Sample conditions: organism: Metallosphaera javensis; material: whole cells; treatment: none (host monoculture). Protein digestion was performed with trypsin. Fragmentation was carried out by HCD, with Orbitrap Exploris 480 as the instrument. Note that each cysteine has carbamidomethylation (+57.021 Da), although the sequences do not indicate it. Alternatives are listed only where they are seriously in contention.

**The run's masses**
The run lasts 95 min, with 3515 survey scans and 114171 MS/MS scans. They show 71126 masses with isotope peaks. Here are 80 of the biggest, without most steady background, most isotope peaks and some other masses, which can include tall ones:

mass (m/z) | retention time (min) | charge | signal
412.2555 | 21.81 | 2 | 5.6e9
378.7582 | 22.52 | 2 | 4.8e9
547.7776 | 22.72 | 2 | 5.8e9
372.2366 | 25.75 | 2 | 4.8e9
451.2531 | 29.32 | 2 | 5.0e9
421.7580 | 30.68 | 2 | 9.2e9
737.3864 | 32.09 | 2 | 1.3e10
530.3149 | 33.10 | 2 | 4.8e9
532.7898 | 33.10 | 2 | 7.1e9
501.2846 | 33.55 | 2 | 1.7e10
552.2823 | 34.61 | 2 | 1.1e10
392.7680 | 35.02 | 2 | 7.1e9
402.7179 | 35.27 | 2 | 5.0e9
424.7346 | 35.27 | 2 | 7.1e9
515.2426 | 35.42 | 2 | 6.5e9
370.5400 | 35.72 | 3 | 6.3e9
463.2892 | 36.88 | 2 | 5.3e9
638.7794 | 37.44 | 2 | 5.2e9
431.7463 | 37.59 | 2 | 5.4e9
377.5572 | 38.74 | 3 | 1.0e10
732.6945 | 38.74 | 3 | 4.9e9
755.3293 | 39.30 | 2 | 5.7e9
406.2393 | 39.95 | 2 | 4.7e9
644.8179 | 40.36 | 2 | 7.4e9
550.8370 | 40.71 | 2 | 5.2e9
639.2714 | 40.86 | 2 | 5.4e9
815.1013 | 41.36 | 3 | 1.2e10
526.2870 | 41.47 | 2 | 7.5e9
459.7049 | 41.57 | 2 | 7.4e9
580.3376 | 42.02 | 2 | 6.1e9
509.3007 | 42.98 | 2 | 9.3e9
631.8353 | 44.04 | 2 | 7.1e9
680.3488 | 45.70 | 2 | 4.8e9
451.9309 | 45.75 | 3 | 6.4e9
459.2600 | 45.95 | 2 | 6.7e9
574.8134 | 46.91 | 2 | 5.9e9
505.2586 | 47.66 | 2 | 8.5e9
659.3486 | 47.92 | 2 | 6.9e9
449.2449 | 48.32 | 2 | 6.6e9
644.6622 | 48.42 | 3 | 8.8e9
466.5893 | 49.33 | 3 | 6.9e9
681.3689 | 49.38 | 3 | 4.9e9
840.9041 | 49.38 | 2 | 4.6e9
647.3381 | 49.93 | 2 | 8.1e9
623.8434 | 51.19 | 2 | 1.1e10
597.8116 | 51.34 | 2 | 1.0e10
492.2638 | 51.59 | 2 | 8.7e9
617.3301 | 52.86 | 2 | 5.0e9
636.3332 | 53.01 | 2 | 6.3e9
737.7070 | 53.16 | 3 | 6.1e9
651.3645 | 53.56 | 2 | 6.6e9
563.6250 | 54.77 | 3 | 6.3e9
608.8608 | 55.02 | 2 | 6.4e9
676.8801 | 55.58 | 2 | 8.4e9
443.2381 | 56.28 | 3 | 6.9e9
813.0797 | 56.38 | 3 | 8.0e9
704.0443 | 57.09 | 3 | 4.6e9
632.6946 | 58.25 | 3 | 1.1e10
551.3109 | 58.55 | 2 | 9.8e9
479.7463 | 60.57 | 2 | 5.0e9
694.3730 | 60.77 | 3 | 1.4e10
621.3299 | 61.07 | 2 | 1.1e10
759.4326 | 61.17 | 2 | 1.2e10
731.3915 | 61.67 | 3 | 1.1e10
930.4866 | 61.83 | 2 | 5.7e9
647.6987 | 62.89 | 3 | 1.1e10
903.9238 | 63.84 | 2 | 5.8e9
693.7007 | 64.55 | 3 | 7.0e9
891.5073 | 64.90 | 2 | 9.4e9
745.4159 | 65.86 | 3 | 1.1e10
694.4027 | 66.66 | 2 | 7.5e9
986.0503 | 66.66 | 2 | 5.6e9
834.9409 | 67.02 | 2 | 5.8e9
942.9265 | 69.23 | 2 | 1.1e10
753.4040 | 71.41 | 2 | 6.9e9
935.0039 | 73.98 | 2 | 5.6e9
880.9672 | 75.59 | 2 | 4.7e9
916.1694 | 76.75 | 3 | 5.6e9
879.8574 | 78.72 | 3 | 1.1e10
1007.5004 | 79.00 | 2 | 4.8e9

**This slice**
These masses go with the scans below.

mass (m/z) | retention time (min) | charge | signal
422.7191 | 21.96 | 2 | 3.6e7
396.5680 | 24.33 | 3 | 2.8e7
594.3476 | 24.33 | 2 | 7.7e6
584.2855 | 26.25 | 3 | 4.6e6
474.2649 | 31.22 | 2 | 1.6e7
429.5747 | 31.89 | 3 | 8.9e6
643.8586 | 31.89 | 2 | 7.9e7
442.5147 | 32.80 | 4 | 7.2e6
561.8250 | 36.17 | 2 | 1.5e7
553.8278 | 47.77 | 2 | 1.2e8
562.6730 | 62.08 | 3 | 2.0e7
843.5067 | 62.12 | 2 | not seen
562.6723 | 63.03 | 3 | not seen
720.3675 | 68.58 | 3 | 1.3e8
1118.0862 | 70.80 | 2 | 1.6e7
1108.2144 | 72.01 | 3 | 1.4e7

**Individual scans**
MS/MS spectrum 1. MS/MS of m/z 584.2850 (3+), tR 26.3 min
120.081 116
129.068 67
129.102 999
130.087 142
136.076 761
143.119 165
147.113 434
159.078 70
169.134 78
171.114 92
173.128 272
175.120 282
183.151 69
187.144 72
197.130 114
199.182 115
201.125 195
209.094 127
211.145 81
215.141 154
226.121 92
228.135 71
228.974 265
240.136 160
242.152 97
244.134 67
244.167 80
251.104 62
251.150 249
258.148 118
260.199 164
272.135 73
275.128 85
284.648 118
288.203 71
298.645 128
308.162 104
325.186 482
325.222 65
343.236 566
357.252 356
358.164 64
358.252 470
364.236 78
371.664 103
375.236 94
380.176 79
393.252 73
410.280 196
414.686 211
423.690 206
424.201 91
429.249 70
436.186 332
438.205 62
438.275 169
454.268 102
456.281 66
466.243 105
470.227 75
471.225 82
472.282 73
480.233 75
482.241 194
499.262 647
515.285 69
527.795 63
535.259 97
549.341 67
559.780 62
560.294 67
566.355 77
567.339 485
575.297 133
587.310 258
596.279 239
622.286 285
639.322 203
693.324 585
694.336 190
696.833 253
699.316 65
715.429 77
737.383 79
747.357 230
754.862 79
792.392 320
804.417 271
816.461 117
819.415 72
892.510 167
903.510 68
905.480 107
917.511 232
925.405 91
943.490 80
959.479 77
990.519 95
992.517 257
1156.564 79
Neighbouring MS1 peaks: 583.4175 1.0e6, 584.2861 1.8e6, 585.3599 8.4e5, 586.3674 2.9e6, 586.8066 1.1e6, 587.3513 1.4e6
Peaks accounted for:
y1 +K: 147.113
y3 +CE: 436.186
y4 +V: 535.259
y5 +S: 622.286
y6 +A: 693.324
y7 +V: 792.392
y8 +L: 905.480
y9 +S: 992.517
y13^2: 754.862
b5: 596.279
b5^2: 298.645
b6^2 +Y: 380.176
b7^2 +S: 423.690
b8^2 +L: 480.233
y1-H2O: 129.102
y1-NH3: 130.087
y2-H2O: 258.148
b2-NH3: 226.121
b6-NH3^2: 371.664
b7-H2O^2: 414.686
b8-H2O^2: 471.225
imm Y: 136.076
Putative IDs:
- NKDTHYSLVASVCEK | 99%

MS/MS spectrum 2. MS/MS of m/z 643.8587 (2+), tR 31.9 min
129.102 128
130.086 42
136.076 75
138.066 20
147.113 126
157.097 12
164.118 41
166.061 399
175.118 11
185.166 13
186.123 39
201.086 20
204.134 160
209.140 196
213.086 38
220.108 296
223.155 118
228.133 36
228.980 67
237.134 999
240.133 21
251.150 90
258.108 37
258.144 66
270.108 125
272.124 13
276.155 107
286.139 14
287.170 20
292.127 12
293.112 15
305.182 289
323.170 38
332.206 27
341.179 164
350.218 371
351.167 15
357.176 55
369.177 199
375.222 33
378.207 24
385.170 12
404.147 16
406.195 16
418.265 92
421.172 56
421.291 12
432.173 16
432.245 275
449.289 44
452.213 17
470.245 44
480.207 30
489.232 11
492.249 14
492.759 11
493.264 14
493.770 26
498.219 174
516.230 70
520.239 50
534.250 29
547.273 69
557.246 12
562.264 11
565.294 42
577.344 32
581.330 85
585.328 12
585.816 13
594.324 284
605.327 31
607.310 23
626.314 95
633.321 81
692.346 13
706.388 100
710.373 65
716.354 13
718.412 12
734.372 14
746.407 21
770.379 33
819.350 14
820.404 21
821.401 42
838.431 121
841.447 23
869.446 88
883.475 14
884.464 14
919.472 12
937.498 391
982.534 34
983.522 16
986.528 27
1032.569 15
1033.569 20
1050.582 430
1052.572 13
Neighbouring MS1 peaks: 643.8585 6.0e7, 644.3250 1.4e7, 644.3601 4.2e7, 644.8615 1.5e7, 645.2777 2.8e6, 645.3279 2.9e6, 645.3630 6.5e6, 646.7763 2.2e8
Peaks accounted for:
y1 +K: 147.113
y2 +G: 204.134
y3 +T: 305.182
y4 +I: 418.265
y5 +Y: 581.330
y6 +E: 710.373
y7 +Q: 838.431
y8 +V: 937.498
y9 +I: 1050.582
y10^2 +H: 594.324
b2 +VH: 237.134
b3 +I: 350.218
b4 +V: 449.289
b5 +Q: 577.344
b6 +E: 706.388
b7 +Y: 869.446
b8 +I: 982.534
y1-H2O: 129.102
y1-NH3: 130.086
y2-H2O: 186.123
y3-H2O: 287.170
y7-NH3: 821.401
y9-H2O: 1032.569
y10-NH3^2: 585.816
b3-H2O: 332.206
a2: 209.140
a4: 421.291
internal HI-CO: 223.155
internal VQ: 228.133
internal HI: 251.150
internal QE: 258.108
internal EY: 293.112
internal VQE: 357.176
internal EYI: 406.195
internal QEY: 421.172
internal VQEY: 520.239
imm Y: 136.076
Putative IDs:
- VHIVQEYITGK | 99%

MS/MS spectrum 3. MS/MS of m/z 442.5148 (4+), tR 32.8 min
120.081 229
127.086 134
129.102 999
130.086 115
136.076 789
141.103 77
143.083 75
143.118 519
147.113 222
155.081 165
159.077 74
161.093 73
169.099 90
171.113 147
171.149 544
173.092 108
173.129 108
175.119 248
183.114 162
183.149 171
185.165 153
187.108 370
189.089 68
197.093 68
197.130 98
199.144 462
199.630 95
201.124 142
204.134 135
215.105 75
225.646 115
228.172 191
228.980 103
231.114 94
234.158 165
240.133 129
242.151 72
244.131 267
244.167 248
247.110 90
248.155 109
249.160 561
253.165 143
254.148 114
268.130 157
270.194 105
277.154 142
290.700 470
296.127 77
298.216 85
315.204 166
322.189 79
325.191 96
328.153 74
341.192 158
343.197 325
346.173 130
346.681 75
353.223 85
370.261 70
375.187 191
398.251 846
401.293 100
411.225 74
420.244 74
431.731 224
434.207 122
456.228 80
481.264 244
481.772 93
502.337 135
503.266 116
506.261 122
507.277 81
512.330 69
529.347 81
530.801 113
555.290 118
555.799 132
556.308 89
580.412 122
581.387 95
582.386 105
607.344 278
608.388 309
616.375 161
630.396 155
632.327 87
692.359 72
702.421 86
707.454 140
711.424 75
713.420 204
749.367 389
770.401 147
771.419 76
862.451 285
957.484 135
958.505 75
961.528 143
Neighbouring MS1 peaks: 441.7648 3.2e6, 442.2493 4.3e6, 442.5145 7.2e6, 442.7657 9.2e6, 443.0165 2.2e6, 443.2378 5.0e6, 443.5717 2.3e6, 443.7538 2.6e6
Peaks accounted for:
y1 +K: 147.113
y2 +G: 204.134
y3 +H: 341.192
y4 +D: 456.228
y5 +V: 555.290
y6 +H: 692.359
y6^2: 346.681
y7 +G: 749.367
y7^2: 375.187
y8 +L: 862.451
y8^2: 431.731
y9 +V: 961.528
y9^2: 481.264
y10^2 +V: 530.801
b2 +LR: 270.194
b3 +Q: 398.251
b3^2: 199.630
b4^2 +P: 248.155
b5 +I: 608.388
b6 +V: 707.454
y1-H2O: 129.102
y1-NH3: 130.086
y2-NH3: 187.108
b2-NH3: 253.165
b2-NH3^2: 127.086
b10-H2O^2: 529.347
a3: 370.261
Putative IDs:
- LRQPIVVVLGHVDHGK | 99%

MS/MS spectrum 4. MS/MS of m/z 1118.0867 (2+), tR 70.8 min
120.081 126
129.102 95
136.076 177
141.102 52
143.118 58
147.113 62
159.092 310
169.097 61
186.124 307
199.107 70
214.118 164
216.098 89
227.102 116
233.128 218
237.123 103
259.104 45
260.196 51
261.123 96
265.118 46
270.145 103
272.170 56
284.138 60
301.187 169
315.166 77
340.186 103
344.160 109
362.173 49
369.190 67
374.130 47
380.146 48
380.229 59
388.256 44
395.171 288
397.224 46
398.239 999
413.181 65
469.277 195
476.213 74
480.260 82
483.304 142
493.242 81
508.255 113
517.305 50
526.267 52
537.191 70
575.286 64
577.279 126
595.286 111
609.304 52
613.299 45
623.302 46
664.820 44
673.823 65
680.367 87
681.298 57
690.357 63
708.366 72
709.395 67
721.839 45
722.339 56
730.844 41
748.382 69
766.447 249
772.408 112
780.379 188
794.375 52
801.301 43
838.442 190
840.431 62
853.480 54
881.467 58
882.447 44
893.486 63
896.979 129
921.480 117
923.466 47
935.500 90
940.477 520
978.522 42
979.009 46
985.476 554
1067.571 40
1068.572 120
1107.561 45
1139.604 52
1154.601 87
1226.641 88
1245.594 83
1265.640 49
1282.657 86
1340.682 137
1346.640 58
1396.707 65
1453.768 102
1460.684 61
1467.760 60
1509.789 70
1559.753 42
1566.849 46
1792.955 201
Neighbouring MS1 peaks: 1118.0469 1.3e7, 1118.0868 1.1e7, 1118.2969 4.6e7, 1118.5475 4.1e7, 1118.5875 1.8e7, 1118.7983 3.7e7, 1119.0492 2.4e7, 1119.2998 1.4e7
Peaks accounted for:
y1 +K: 147.113
y3 +PG: 301.187
y4 +P: 398.239
y5 +A: 469.277
y8 +PTV: 766.447
y9 +D: 881.467
y11 +SV: 1067.571
y12 +S: 1154.601
y13 +Q: 1282.657
y15 +NI: 1509.789
b2 +EP: 227.102
b3 +W: 413.181
b4 +L: 526.267
b5 +S: 613.299
b7 +IN: 840.431
y1-H2O: 129.102
y2-H2O: 186.124
y4-H2O: 380.229
y13-NH3: 1265.640
b3-H2O: 395.171
b4-H2O: 508.255
b5-H2O: 595.286
b6-H2O: 708.366
b8-H2O: 935.500
a2: 199.107
internal SIN: 315.166
internal PWL: 397.224
imm W: 159.092
Putative IDs:
- EPWLSINIQSSVDPTVAPPGK | 99%

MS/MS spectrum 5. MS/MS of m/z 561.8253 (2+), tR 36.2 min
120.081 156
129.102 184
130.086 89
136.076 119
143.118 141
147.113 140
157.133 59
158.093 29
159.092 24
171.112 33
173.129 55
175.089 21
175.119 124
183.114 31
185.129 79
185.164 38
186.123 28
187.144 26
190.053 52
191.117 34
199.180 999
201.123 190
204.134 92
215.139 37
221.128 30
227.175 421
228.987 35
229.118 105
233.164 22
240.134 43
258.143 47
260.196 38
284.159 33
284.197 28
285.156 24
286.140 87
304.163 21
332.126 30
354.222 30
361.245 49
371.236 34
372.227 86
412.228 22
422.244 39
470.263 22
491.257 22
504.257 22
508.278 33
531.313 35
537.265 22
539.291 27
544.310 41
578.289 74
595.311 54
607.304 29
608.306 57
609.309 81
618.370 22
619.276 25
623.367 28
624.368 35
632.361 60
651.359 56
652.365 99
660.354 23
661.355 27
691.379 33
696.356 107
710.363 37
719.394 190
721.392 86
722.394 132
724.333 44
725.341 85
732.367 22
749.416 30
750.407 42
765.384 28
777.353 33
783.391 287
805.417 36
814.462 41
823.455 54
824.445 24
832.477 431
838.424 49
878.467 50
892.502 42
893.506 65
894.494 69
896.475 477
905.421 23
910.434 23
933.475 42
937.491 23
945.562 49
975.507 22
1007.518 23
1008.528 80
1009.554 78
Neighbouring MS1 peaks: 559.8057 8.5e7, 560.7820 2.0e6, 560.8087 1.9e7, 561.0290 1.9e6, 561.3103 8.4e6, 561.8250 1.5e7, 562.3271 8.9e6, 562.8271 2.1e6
Peaks accounted for:
y1 +K: 147.113
y2 +L: 260.196
y3 +T: 361.245
y4 +M(ox): 508.278
y5 +S: 595.311
y6 +T: 696.356
y7 +S: 783.391
y8 +L: 896.475
y9 +I: 1009.554
b2 +II: 227.175
y1-H2O: 129.102
y1-NH3: 130.086
y4-NH3: 491.257
y5-CH4SO: 531.313
y5-NH3: 578.289
y6-CH4SO: 632.361
y7-CH4SO: 719.394
y7-H2O: 765.384
y8-CH4SO: 832.477
y8-H2O: 878.467
y9-CH4SO: 945.562
a2: 199.180
Putative IDs:
- IILSTSM(ox)TLK | 99%

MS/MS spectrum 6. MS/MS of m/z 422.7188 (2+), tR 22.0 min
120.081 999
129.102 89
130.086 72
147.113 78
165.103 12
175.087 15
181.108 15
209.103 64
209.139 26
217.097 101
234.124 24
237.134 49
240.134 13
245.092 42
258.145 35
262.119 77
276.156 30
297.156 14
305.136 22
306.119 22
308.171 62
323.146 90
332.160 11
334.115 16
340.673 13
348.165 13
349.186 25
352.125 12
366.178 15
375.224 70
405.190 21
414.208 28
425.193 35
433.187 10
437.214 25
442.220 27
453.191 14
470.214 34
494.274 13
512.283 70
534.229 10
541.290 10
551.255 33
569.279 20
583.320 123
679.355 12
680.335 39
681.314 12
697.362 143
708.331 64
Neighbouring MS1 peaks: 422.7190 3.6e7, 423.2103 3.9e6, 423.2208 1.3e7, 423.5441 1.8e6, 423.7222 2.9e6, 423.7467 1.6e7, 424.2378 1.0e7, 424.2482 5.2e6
Peaks accounted for:
y1 +K: 147.113
y2 +E: 276.156
y3 +V: 375.224
y4 +H: 512.283
y5 +A: 583.320
y6 +N: 697.362
y6^2: 349.186
b2 +FN: 262.119
b4 +AH: 470.214
b5 +V: 569.279
y1-H2O: 129.102
y1-NH3: 130.086
y2-H2O: 258.145
y4-H2O: 494.274
y6-H2O: 679.355
y6-NH3: 680.335
y6-NH3^2: 340.673
b2-NH3: 245.092
b4-NH3: 453.191
a2: 234.124
a4: 442.220
a5: 541.290
parent-NH3^2: 414.208
internal AH-CO: 181.108
internal AH: 209.103
internal HV-CO: 209.139
internal HV: 237.134
internal AHV: 308.171
internal NAH: 323.146
internal HVE-H2O: 348.165
internal HVE: 366.178
internal AHVE: 437.214
imm F: 120.081
Putative IDs:
- FNAHVEK | 99%

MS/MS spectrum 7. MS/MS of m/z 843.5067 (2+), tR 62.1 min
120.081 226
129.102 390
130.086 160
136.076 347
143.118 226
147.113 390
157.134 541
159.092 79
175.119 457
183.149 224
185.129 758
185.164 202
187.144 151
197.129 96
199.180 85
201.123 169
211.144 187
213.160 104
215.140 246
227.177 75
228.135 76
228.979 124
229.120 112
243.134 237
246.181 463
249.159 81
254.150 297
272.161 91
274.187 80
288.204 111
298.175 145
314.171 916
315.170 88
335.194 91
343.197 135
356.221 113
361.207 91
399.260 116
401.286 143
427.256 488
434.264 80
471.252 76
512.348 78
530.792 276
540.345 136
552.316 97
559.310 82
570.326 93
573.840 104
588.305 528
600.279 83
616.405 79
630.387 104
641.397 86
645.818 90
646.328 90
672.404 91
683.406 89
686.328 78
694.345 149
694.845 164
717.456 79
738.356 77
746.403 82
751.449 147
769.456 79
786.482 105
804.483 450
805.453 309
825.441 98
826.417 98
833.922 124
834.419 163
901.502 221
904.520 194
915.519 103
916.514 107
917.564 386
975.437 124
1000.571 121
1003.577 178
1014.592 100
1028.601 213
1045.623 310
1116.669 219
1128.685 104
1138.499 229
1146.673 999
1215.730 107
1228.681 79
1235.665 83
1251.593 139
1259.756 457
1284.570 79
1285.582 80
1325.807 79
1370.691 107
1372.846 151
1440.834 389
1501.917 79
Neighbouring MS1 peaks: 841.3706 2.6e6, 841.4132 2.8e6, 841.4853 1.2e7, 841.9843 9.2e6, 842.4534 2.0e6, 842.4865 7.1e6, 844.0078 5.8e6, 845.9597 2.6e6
Peaks accounted for:
y1 +K: 147.113
y2 +V: 246.181
y3 +D: 361.207
y5 +K(me)I: 616.405
y6 +T: 717.456
y7 +S: 804.483
y8 +I: 917.564
y9 +Q: 1045.623
y10 +T: 1146.673
y10^2: 573.840
y11 +L: 1259.756
y11^2: 630.387
y12 +L: 1372.846
y13^2 +E: 751.449
b2 +AL: 185.129
b3 +E: 314.171
b4 +L: 427.256
b5 +L: 540.345
b6 +T: 641.397
b7 +Q: 769.456
b12: 1325.807
b13 +D: 1440.834
y1-H2O: 129.102
y1-NH3: 130.086
y3-H2O: 343.197
y7-H2O: 786.482
y9-NH3: 1028.601
a2: 157.134
a4: 399.260
a5: 512.348
internal LT-CO: 187.144
internal LT-H2O: 197.129
internal LL-CO: 199.180
internal IS: 201.123
internal LT: 215.140
internal LL: 227.177
internal ID: 229.120
internal LE: 243.134
internal LEL: 356.221
Putative IDs:
- ALELLTQISTK(me)IDVK | 85%

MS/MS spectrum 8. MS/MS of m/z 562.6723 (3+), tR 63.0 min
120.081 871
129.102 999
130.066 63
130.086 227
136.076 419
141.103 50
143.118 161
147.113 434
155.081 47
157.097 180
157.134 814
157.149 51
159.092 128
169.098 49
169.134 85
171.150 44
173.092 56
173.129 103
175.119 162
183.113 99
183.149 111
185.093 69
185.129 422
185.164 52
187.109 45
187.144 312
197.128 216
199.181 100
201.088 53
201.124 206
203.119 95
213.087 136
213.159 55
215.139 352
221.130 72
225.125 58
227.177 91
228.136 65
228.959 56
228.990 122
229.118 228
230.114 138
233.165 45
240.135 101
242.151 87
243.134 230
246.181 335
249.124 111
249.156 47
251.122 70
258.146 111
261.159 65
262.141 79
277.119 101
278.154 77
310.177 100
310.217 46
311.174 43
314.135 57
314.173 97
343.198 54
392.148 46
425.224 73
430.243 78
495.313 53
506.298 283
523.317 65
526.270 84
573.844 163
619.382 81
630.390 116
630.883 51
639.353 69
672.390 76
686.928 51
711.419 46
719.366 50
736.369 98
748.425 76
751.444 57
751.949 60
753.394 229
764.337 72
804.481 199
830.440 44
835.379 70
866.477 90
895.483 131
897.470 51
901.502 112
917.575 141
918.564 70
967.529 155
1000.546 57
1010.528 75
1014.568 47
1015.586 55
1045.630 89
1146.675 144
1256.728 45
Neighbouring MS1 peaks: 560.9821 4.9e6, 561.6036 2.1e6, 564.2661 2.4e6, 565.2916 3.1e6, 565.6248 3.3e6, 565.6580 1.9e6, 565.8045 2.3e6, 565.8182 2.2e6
Same neutral mass as scan 7, at another charge. Recurring here: that scan's y2, y7, y8, y9, y10, y10^2, y11^2 and y13^2.
Peaks accounted for:
y1 +K: 147.113
y2 +V: 246.181
y7: 804.481
y8 +I: 917.575
y9 +Q: 1045.630
y9^2: 523.317
y10 +T: 1146.675
y10^2: 573.844
y11^2 +L: 630.390
y12^2 +L: 686.928
y13^2 +E: 751.444
b2 +AL: 185.129
b3 +E: 314.173
y1-H2O: 129.102
y1-NH3: 130.086
y3-H2O: 343.198
a2: 157.134
y13^2 isotope: 751.949
Putative IDs:
- ALELLTQISTK(me)IDVK | 70%
- ALELLTQISTKID(me)VK | 15%
Localization is not certain.

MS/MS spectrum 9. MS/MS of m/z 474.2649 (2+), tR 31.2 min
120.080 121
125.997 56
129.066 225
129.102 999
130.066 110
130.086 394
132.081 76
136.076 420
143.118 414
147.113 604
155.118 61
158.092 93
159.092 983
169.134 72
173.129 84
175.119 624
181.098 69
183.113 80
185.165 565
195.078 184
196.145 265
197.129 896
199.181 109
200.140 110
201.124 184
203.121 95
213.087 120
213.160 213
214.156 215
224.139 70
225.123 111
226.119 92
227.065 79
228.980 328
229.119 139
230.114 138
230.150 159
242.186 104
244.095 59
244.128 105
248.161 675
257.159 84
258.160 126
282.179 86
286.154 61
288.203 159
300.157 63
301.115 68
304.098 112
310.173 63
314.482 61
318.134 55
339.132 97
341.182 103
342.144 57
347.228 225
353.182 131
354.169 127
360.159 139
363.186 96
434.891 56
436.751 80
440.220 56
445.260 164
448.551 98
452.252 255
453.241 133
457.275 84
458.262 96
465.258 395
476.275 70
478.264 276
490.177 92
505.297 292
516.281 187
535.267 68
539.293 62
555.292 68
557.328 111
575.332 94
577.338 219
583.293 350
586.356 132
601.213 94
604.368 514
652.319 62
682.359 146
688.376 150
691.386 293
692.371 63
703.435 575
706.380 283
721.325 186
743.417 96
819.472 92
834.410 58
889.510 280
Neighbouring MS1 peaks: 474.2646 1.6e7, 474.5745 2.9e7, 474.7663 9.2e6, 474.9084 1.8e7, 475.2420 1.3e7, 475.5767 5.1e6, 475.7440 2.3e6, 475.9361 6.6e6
Peaks accounted for:
y1 +K: 147.113
y2 +T: 248.161
y3 +V: 347.228
y4 +M: 478.264
y5 +V: 577.338
y6 +E: 706.380
y7 +I: 819.472
y1-H2O: 129.102
y1-NH3: 130.086
y2-H2O: 230.150
y6-H2O: 688.376
b2-H2O: 224.139
b2-NH3: 225.123
b3-H2O: 353.182
b3-NH3: 354.169
b4-H2O: 452.252
b5-H2O: 583.293
b6-H2O: 682.359
a2: 214.156
parent-H2O^2: 465.258
internal EVM: 360.159
Putative IDs:
- QIEVMVTK | 99%

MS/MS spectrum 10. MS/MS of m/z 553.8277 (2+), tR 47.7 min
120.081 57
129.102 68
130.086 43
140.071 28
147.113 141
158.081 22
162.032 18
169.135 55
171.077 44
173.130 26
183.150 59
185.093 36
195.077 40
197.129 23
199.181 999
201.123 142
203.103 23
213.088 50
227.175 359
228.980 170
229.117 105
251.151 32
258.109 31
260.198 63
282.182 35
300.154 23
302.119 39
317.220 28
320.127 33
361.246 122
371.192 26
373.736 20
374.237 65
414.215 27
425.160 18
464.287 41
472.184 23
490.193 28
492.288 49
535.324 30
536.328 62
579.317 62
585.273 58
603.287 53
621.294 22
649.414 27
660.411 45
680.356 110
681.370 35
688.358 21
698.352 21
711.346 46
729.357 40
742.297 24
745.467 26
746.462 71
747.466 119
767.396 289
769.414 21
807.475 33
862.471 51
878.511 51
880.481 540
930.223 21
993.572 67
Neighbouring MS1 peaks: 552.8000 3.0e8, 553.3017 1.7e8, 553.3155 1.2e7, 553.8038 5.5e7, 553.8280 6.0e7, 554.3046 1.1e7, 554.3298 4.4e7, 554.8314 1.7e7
Compared with scan 5, this peptide measures about 16.00 Da lighter. Shared peaks include scan 5's b2, y1, y2 and y3. Moved by the same mass: that scan's y4 to 492.288, y5 to 579.317, y6 to 680.356, y7 to 767.396, y8 to 880.481.
Peaks accounted for:
y1 +K: 147.113
y2 +L: 260.198
y3 +T: 361.246
y4 +M: 492.288
y5 +S: 579.317
y6 +T: 680.356
y7 +S: 767.396
y8 +L: 880.481
y9 +I: 993.572
b2 +II: 227.175
y1-H2O: 129.102
y1-NH3: 130.086
y8-H2O: 862.471
a2: 199.181
internal LS-CO: 173.130
internal LS: 201.123
internal TSM-H2O: 302.119
internal TSM: 320.127
Putative IDs:
- IILSTSMTLK | 99%

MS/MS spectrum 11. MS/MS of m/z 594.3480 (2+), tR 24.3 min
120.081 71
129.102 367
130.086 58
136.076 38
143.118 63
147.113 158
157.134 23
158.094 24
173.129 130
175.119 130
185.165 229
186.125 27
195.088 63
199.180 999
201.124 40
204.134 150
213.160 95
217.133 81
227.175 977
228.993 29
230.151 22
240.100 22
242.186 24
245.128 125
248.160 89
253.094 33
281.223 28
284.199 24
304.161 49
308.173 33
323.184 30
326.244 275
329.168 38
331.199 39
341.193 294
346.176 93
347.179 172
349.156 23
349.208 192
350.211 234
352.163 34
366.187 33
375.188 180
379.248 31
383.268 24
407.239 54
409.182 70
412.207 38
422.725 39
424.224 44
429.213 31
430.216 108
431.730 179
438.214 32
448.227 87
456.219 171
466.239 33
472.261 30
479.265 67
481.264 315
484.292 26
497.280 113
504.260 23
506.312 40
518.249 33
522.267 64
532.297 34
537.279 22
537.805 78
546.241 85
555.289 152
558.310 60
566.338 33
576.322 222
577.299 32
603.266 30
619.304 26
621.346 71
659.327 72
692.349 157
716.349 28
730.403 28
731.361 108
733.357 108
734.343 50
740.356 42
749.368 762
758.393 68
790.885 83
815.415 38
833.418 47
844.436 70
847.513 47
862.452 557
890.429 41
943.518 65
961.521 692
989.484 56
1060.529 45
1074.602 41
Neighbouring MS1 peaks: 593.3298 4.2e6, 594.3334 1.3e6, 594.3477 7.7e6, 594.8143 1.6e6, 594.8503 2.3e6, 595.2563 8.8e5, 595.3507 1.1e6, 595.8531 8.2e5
Peaks accounted for:
y1 +K: 147.113
y2 +G: 204.134
y3 +H: 341.193
y4 +D: 456.219
y5 +V: 555.289
y6 +H: 692.349
y7 +G: 749.368
y7^2: 375.188
y8 +I: 862.452
y8^2: 431.730
y9 +V: 961.521
y9^2: 481.264
y10 +I: 1074.602
y10^2: 537.805
b2 +LI: 227.175
b3 +V: 326.244
y1-H2O: 129.102
y1-NH3: 130.086
y2-H2O: 186.125
y3-H2O: 323.184
y4-H2O: 438.214
y5-H2O: 537.279
y7-H2O: 731.361
y8-H2O: 844.436
y8-H2O^2: 422.725
y9-H2O: 943.518
y9-H2O^2: 472.261
a2: 199.180
internal IV-CO: 185.165
internal GH: 195.088
internal IV: 213.160
internal DH: 253.094
internal IGH: 308.173
internal HVD: 352.163
internal IVIG: 383.268
internal VIGH: 407.239
internal GHVD: 409.182
Putative IDs:
- LIVIGHVDHGK | 99%

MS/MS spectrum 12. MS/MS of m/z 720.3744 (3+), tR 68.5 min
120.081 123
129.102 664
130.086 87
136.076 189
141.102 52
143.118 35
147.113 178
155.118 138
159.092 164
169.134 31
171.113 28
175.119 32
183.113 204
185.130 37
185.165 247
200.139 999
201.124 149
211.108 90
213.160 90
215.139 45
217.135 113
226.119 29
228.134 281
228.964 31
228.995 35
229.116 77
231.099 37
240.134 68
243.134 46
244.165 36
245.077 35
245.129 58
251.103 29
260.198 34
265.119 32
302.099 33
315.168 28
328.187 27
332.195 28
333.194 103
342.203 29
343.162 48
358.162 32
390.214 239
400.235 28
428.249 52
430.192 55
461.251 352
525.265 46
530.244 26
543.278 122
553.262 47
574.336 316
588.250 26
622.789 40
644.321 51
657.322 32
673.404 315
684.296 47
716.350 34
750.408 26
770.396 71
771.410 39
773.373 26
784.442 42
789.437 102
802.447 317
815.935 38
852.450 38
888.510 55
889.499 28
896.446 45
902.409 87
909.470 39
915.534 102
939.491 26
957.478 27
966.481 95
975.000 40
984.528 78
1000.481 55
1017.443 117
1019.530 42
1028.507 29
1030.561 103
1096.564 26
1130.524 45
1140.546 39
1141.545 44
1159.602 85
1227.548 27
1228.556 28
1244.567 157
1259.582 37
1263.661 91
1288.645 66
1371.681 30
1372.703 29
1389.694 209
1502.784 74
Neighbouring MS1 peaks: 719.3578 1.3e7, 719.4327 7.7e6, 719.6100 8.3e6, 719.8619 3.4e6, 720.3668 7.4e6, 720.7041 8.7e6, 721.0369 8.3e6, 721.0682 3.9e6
Peaks accounted for:
y1 +K: 147.113
y2 +I: 260.198
y7: 789.437
y8 +V: 888.510
y9 +M: 1019.530
y11 +PF: 1263.661
b2 +VL: 213.160
b3 +D: 328.187
b7: 896.446
y1-H2O: 129.102
y1-NH3: 130.086
y7-H2O: 771.410
b6-NH3: 716.350
b13-NH3^2: 770.396
a2: 185.165
imm F: 120.081
imm Y: 136.076
Putative IDs:
- VLDYNKYPFMVSVDEVIK | 90%

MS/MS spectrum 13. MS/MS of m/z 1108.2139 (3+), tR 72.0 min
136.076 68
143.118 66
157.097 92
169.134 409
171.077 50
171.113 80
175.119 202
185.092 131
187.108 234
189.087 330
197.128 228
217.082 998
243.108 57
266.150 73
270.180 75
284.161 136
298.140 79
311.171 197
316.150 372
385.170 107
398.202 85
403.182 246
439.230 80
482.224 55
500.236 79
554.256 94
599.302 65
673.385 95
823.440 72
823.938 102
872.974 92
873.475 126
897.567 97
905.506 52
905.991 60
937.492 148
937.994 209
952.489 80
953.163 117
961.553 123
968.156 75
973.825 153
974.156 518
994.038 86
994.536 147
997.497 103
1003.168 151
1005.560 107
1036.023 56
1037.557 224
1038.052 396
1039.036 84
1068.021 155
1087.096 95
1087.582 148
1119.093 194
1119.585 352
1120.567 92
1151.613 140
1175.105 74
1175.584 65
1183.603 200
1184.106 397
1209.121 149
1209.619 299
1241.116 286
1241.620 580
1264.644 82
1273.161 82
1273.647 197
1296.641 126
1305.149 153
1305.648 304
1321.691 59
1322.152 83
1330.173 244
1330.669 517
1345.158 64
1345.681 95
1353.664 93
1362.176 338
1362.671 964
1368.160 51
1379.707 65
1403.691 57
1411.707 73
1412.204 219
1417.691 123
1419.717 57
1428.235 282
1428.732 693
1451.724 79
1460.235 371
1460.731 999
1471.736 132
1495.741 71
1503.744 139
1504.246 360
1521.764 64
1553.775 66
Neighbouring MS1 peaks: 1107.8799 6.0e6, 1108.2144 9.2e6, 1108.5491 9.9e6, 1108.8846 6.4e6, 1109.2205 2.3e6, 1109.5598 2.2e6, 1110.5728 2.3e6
Peaks accounted for:
y1 +R: 175.119
y9: 961.553
y12^2 +RLD: 673.385
y15^2 +NAD: 823.440
y16^2 +V: 872.974
y17^2 +E: 937.492
y18^2 +I: 994.038
y19^2 +S: 1037.557
y20^2 +Y: 1119.093
y21^2 +E: 1183.603
y22^2 +D: 1241.116
y23^2 +Q: 1305.149
y24^2 +S(fo): 1362.671
y25^2 +V: 1412.204
y26^2 +P: 1460.731
y27^2 +S: 1504.246
y27^3: 1003.168
y28^2 +V: 1553.775
b2 +SE: 217.082
b3 +V: 316.150
b4 +S: 403.182
b5 +P: 500.236
b6 +V: 599.302
y19-CH4SO^2: 1005.560
y21-CH4SO^2: 1151.613
y21-NH3^2: 1175.105
y22-CH4SO^2: 1209.121
y23-NH3^2: 1296.641
y24-CH4SO^2: 1330.669
y24-H2O^2: 1353.664
y25-NH3^2: 1403.691
y26-CH4SO^2: 1428.732
y26-H2O^2: 1451.724
y27-NH3^2: 1495.741
b3-H2O: 298.140
b4-H2O: 385.170
b5-H2O: 482.224
a2: 189.087
internal VSP-H2O: 266.150
internal GIV: 270.180
internal VSP: 284.161
imm Y: 136.076
y15^2 isotope: 823.938
y16^2 isotope: 873.475
y17^2 isotope: 937.994
y18^2 isotope: 994.536
y19^2 isotope: 1038.052
y20^2 isotope: 1119.585
y21^2 isotope: 1184.106
y22-CH4SO^2 isotope: 1209.619
y22^2 isotope: 1241.620
y23^2 isotope: 1305.648
Putative IDs:
- SEVSPVS(fo)QDEYSIEVNADRLDM(ox)LSLGGIVR | 90%

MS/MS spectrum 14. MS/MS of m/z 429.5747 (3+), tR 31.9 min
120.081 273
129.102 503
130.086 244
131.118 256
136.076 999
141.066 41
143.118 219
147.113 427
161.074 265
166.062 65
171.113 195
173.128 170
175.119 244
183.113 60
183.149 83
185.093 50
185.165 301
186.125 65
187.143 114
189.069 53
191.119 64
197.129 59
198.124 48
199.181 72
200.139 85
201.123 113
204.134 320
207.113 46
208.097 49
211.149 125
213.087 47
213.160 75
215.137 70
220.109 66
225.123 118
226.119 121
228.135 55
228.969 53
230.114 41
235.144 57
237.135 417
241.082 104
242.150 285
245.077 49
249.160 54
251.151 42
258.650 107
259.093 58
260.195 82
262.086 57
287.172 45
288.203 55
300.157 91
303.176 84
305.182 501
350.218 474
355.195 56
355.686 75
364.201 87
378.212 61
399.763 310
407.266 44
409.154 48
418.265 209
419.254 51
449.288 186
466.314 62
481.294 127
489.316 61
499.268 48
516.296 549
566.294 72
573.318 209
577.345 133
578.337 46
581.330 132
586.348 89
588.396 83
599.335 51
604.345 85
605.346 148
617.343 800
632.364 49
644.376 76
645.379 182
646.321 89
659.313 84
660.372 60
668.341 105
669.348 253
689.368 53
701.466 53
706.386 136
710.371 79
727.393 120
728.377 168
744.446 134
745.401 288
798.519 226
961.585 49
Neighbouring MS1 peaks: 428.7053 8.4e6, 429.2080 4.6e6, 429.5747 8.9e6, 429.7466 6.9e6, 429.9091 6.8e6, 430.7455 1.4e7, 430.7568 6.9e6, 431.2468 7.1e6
Same neutral mass as scan 2, in a different charge state and at about the same time. The peaks in common include scan 2's b5, b6, y1, y2, y3, y4, y5 and y6.
Peaks accounted for:
y1 +K: 147.113
y2 +G: 204.134
y3 +T: 305.182
y4 +I: 418.265
y5 +Y: 581.330
y6 +E: 710.371
y6^2: 355.686
b2 +VH: 237.135
b3 +I: 350.218
b4 +V: 449.288
b5 +Q: 577.345
b6 +E: 706.386
y1-H2O: 129.102
y1-NH3: 130.086
y2-H2O: 186.125
y3-H2O: 287.172
y4-NH3^2: 201.123
imm Y: 136.076
Putative IDs:
- VHIVQEYITGK | 99%

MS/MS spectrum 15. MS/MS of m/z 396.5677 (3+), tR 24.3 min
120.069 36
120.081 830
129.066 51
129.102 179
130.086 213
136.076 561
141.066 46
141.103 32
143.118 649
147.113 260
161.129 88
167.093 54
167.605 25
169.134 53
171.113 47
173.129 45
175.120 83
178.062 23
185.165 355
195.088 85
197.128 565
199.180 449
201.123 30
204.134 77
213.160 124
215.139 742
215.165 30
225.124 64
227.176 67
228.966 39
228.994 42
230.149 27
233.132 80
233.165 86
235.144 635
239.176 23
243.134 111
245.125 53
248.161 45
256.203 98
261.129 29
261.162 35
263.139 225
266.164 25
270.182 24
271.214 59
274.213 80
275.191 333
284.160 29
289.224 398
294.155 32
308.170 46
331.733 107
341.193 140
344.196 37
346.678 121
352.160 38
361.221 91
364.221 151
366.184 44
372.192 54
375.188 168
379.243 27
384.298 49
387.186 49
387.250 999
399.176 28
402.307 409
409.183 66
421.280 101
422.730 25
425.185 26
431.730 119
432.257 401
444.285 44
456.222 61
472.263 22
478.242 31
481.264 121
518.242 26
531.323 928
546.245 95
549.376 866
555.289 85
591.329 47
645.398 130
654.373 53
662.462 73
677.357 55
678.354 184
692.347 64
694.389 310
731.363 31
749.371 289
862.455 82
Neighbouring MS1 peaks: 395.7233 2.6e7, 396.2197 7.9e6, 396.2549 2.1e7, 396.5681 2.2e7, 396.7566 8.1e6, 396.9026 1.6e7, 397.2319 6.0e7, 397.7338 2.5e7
Same neutral mass as scan 11, in a different charge state and at about the same time. Shared peaks include that scan's y4, y5, y6, y7, y7^2, y8, y8^2 and y9^2.
Peaks accounted for:
y1 +K: 147.113
y2 +G: 204.134
y3 +H: 341.193
y4 +D: 456.222
y5 +V: 555.289
y6 +H: 692.347
y6^2: 346.678
y7 +G: 749.371
y7^2: 375.188
y8 +I: 862.455
y8^2: 431.730
y9^2 +V: 481.264
b2 +LI: 227.176
y1-H2O: 129.102
y1-NH3: 130.086
y7-H2O: 731.363
y7-H2O^2: 366.184
y9-H2O^2: 472.263
a2: 199.180
Putative IDs:
- LIVIGHVDHGK | 99%

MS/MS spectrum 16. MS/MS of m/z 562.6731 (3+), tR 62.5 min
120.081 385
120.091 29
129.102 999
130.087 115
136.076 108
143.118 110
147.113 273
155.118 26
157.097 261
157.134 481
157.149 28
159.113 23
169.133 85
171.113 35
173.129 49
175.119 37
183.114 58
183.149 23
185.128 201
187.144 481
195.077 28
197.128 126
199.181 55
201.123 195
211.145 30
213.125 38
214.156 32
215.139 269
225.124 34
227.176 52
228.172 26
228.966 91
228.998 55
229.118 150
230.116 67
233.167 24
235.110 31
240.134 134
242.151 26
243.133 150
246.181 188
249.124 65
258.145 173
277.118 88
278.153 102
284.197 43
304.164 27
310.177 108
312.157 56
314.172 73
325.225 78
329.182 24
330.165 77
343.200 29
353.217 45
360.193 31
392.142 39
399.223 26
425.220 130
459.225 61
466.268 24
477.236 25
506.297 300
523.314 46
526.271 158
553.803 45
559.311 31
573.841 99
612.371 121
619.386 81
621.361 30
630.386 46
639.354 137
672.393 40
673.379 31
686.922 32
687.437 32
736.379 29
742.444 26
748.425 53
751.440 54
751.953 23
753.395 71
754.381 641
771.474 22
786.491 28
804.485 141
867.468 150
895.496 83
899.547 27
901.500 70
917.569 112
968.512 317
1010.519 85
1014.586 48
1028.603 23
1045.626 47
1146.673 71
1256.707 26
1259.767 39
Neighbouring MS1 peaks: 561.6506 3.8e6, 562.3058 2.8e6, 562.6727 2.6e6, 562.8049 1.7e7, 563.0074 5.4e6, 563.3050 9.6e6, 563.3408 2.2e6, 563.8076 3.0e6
The same neutral mass as scan 7, at another charge and at about the same time. Recurring here: scan 7's y7, y8, y9, y10, y10^2, y11, y11^2 and y13^2.
Peaks accounted for:
y1 +K: 147.113
y2 +V: 246.181
y7: 804.485
y8 +I: 917.569
y9 +Q: 1045.626
y9^2: 523.314
y10 +T: 1146.673
y10^2: 573.841
y11 +L: 1259.767
y11^2: 630.386
y12^2 +L: 686.922
y13^2 +E: 751.440
b2 +AL: 185.128
b3 +E: 314.172
y1-H2O: 129.102
y1-NH3: 130.087
y2-H2O: 228.172
y3-H2O: 343.200
y8-H2O: 899.547
y9-NH3: 1028.603
y13-H2O^2: 742.444
a2: 157.134
internal QIS: 329.182
Putative IDs:
- ALELLTQISTK(me)IDVK | 70%
- ALELLTQISTKID(me)VK | 15%
Localization is not certain.

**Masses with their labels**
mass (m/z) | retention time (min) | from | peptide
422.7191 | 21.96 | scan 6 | FNAHVEK
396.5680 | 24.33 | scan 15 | LIVIGHVDHGK
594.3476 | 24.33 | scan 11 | LIVIGHVDHGK
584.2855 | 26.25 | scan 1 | NKDTHYSLVASVCEK
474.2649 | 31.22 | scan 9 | QIEVMVTK
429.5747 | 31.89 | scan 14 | VHIVQEYITGK
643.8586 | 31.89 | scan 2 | VHIVQEYITGK
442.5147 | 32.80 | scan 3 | LRQPIVVVLGHVDHGK
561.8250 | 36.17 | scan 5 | IILSTSM(ox)TLK
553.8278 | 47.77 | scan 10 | IILSTSMTLK
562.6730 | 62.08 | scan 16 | ALELLTQISTK(me)IDVK (site uncertain)
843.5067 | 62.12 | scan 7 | ALELLTQISTK(me)IDVK
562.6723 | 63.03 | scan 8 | ALELLTQISTK(me)IDVK (site uncertain)
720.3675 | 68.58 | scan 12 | VLDYNKYPFMVSVDEVIK
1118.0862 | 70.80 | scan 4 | EPWLSINIQSSVDPTVAPPGK
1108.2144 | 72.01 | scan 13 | SEVSPVS(fo)QDEYSIEVNADRLDM(ox)LSLGGIVR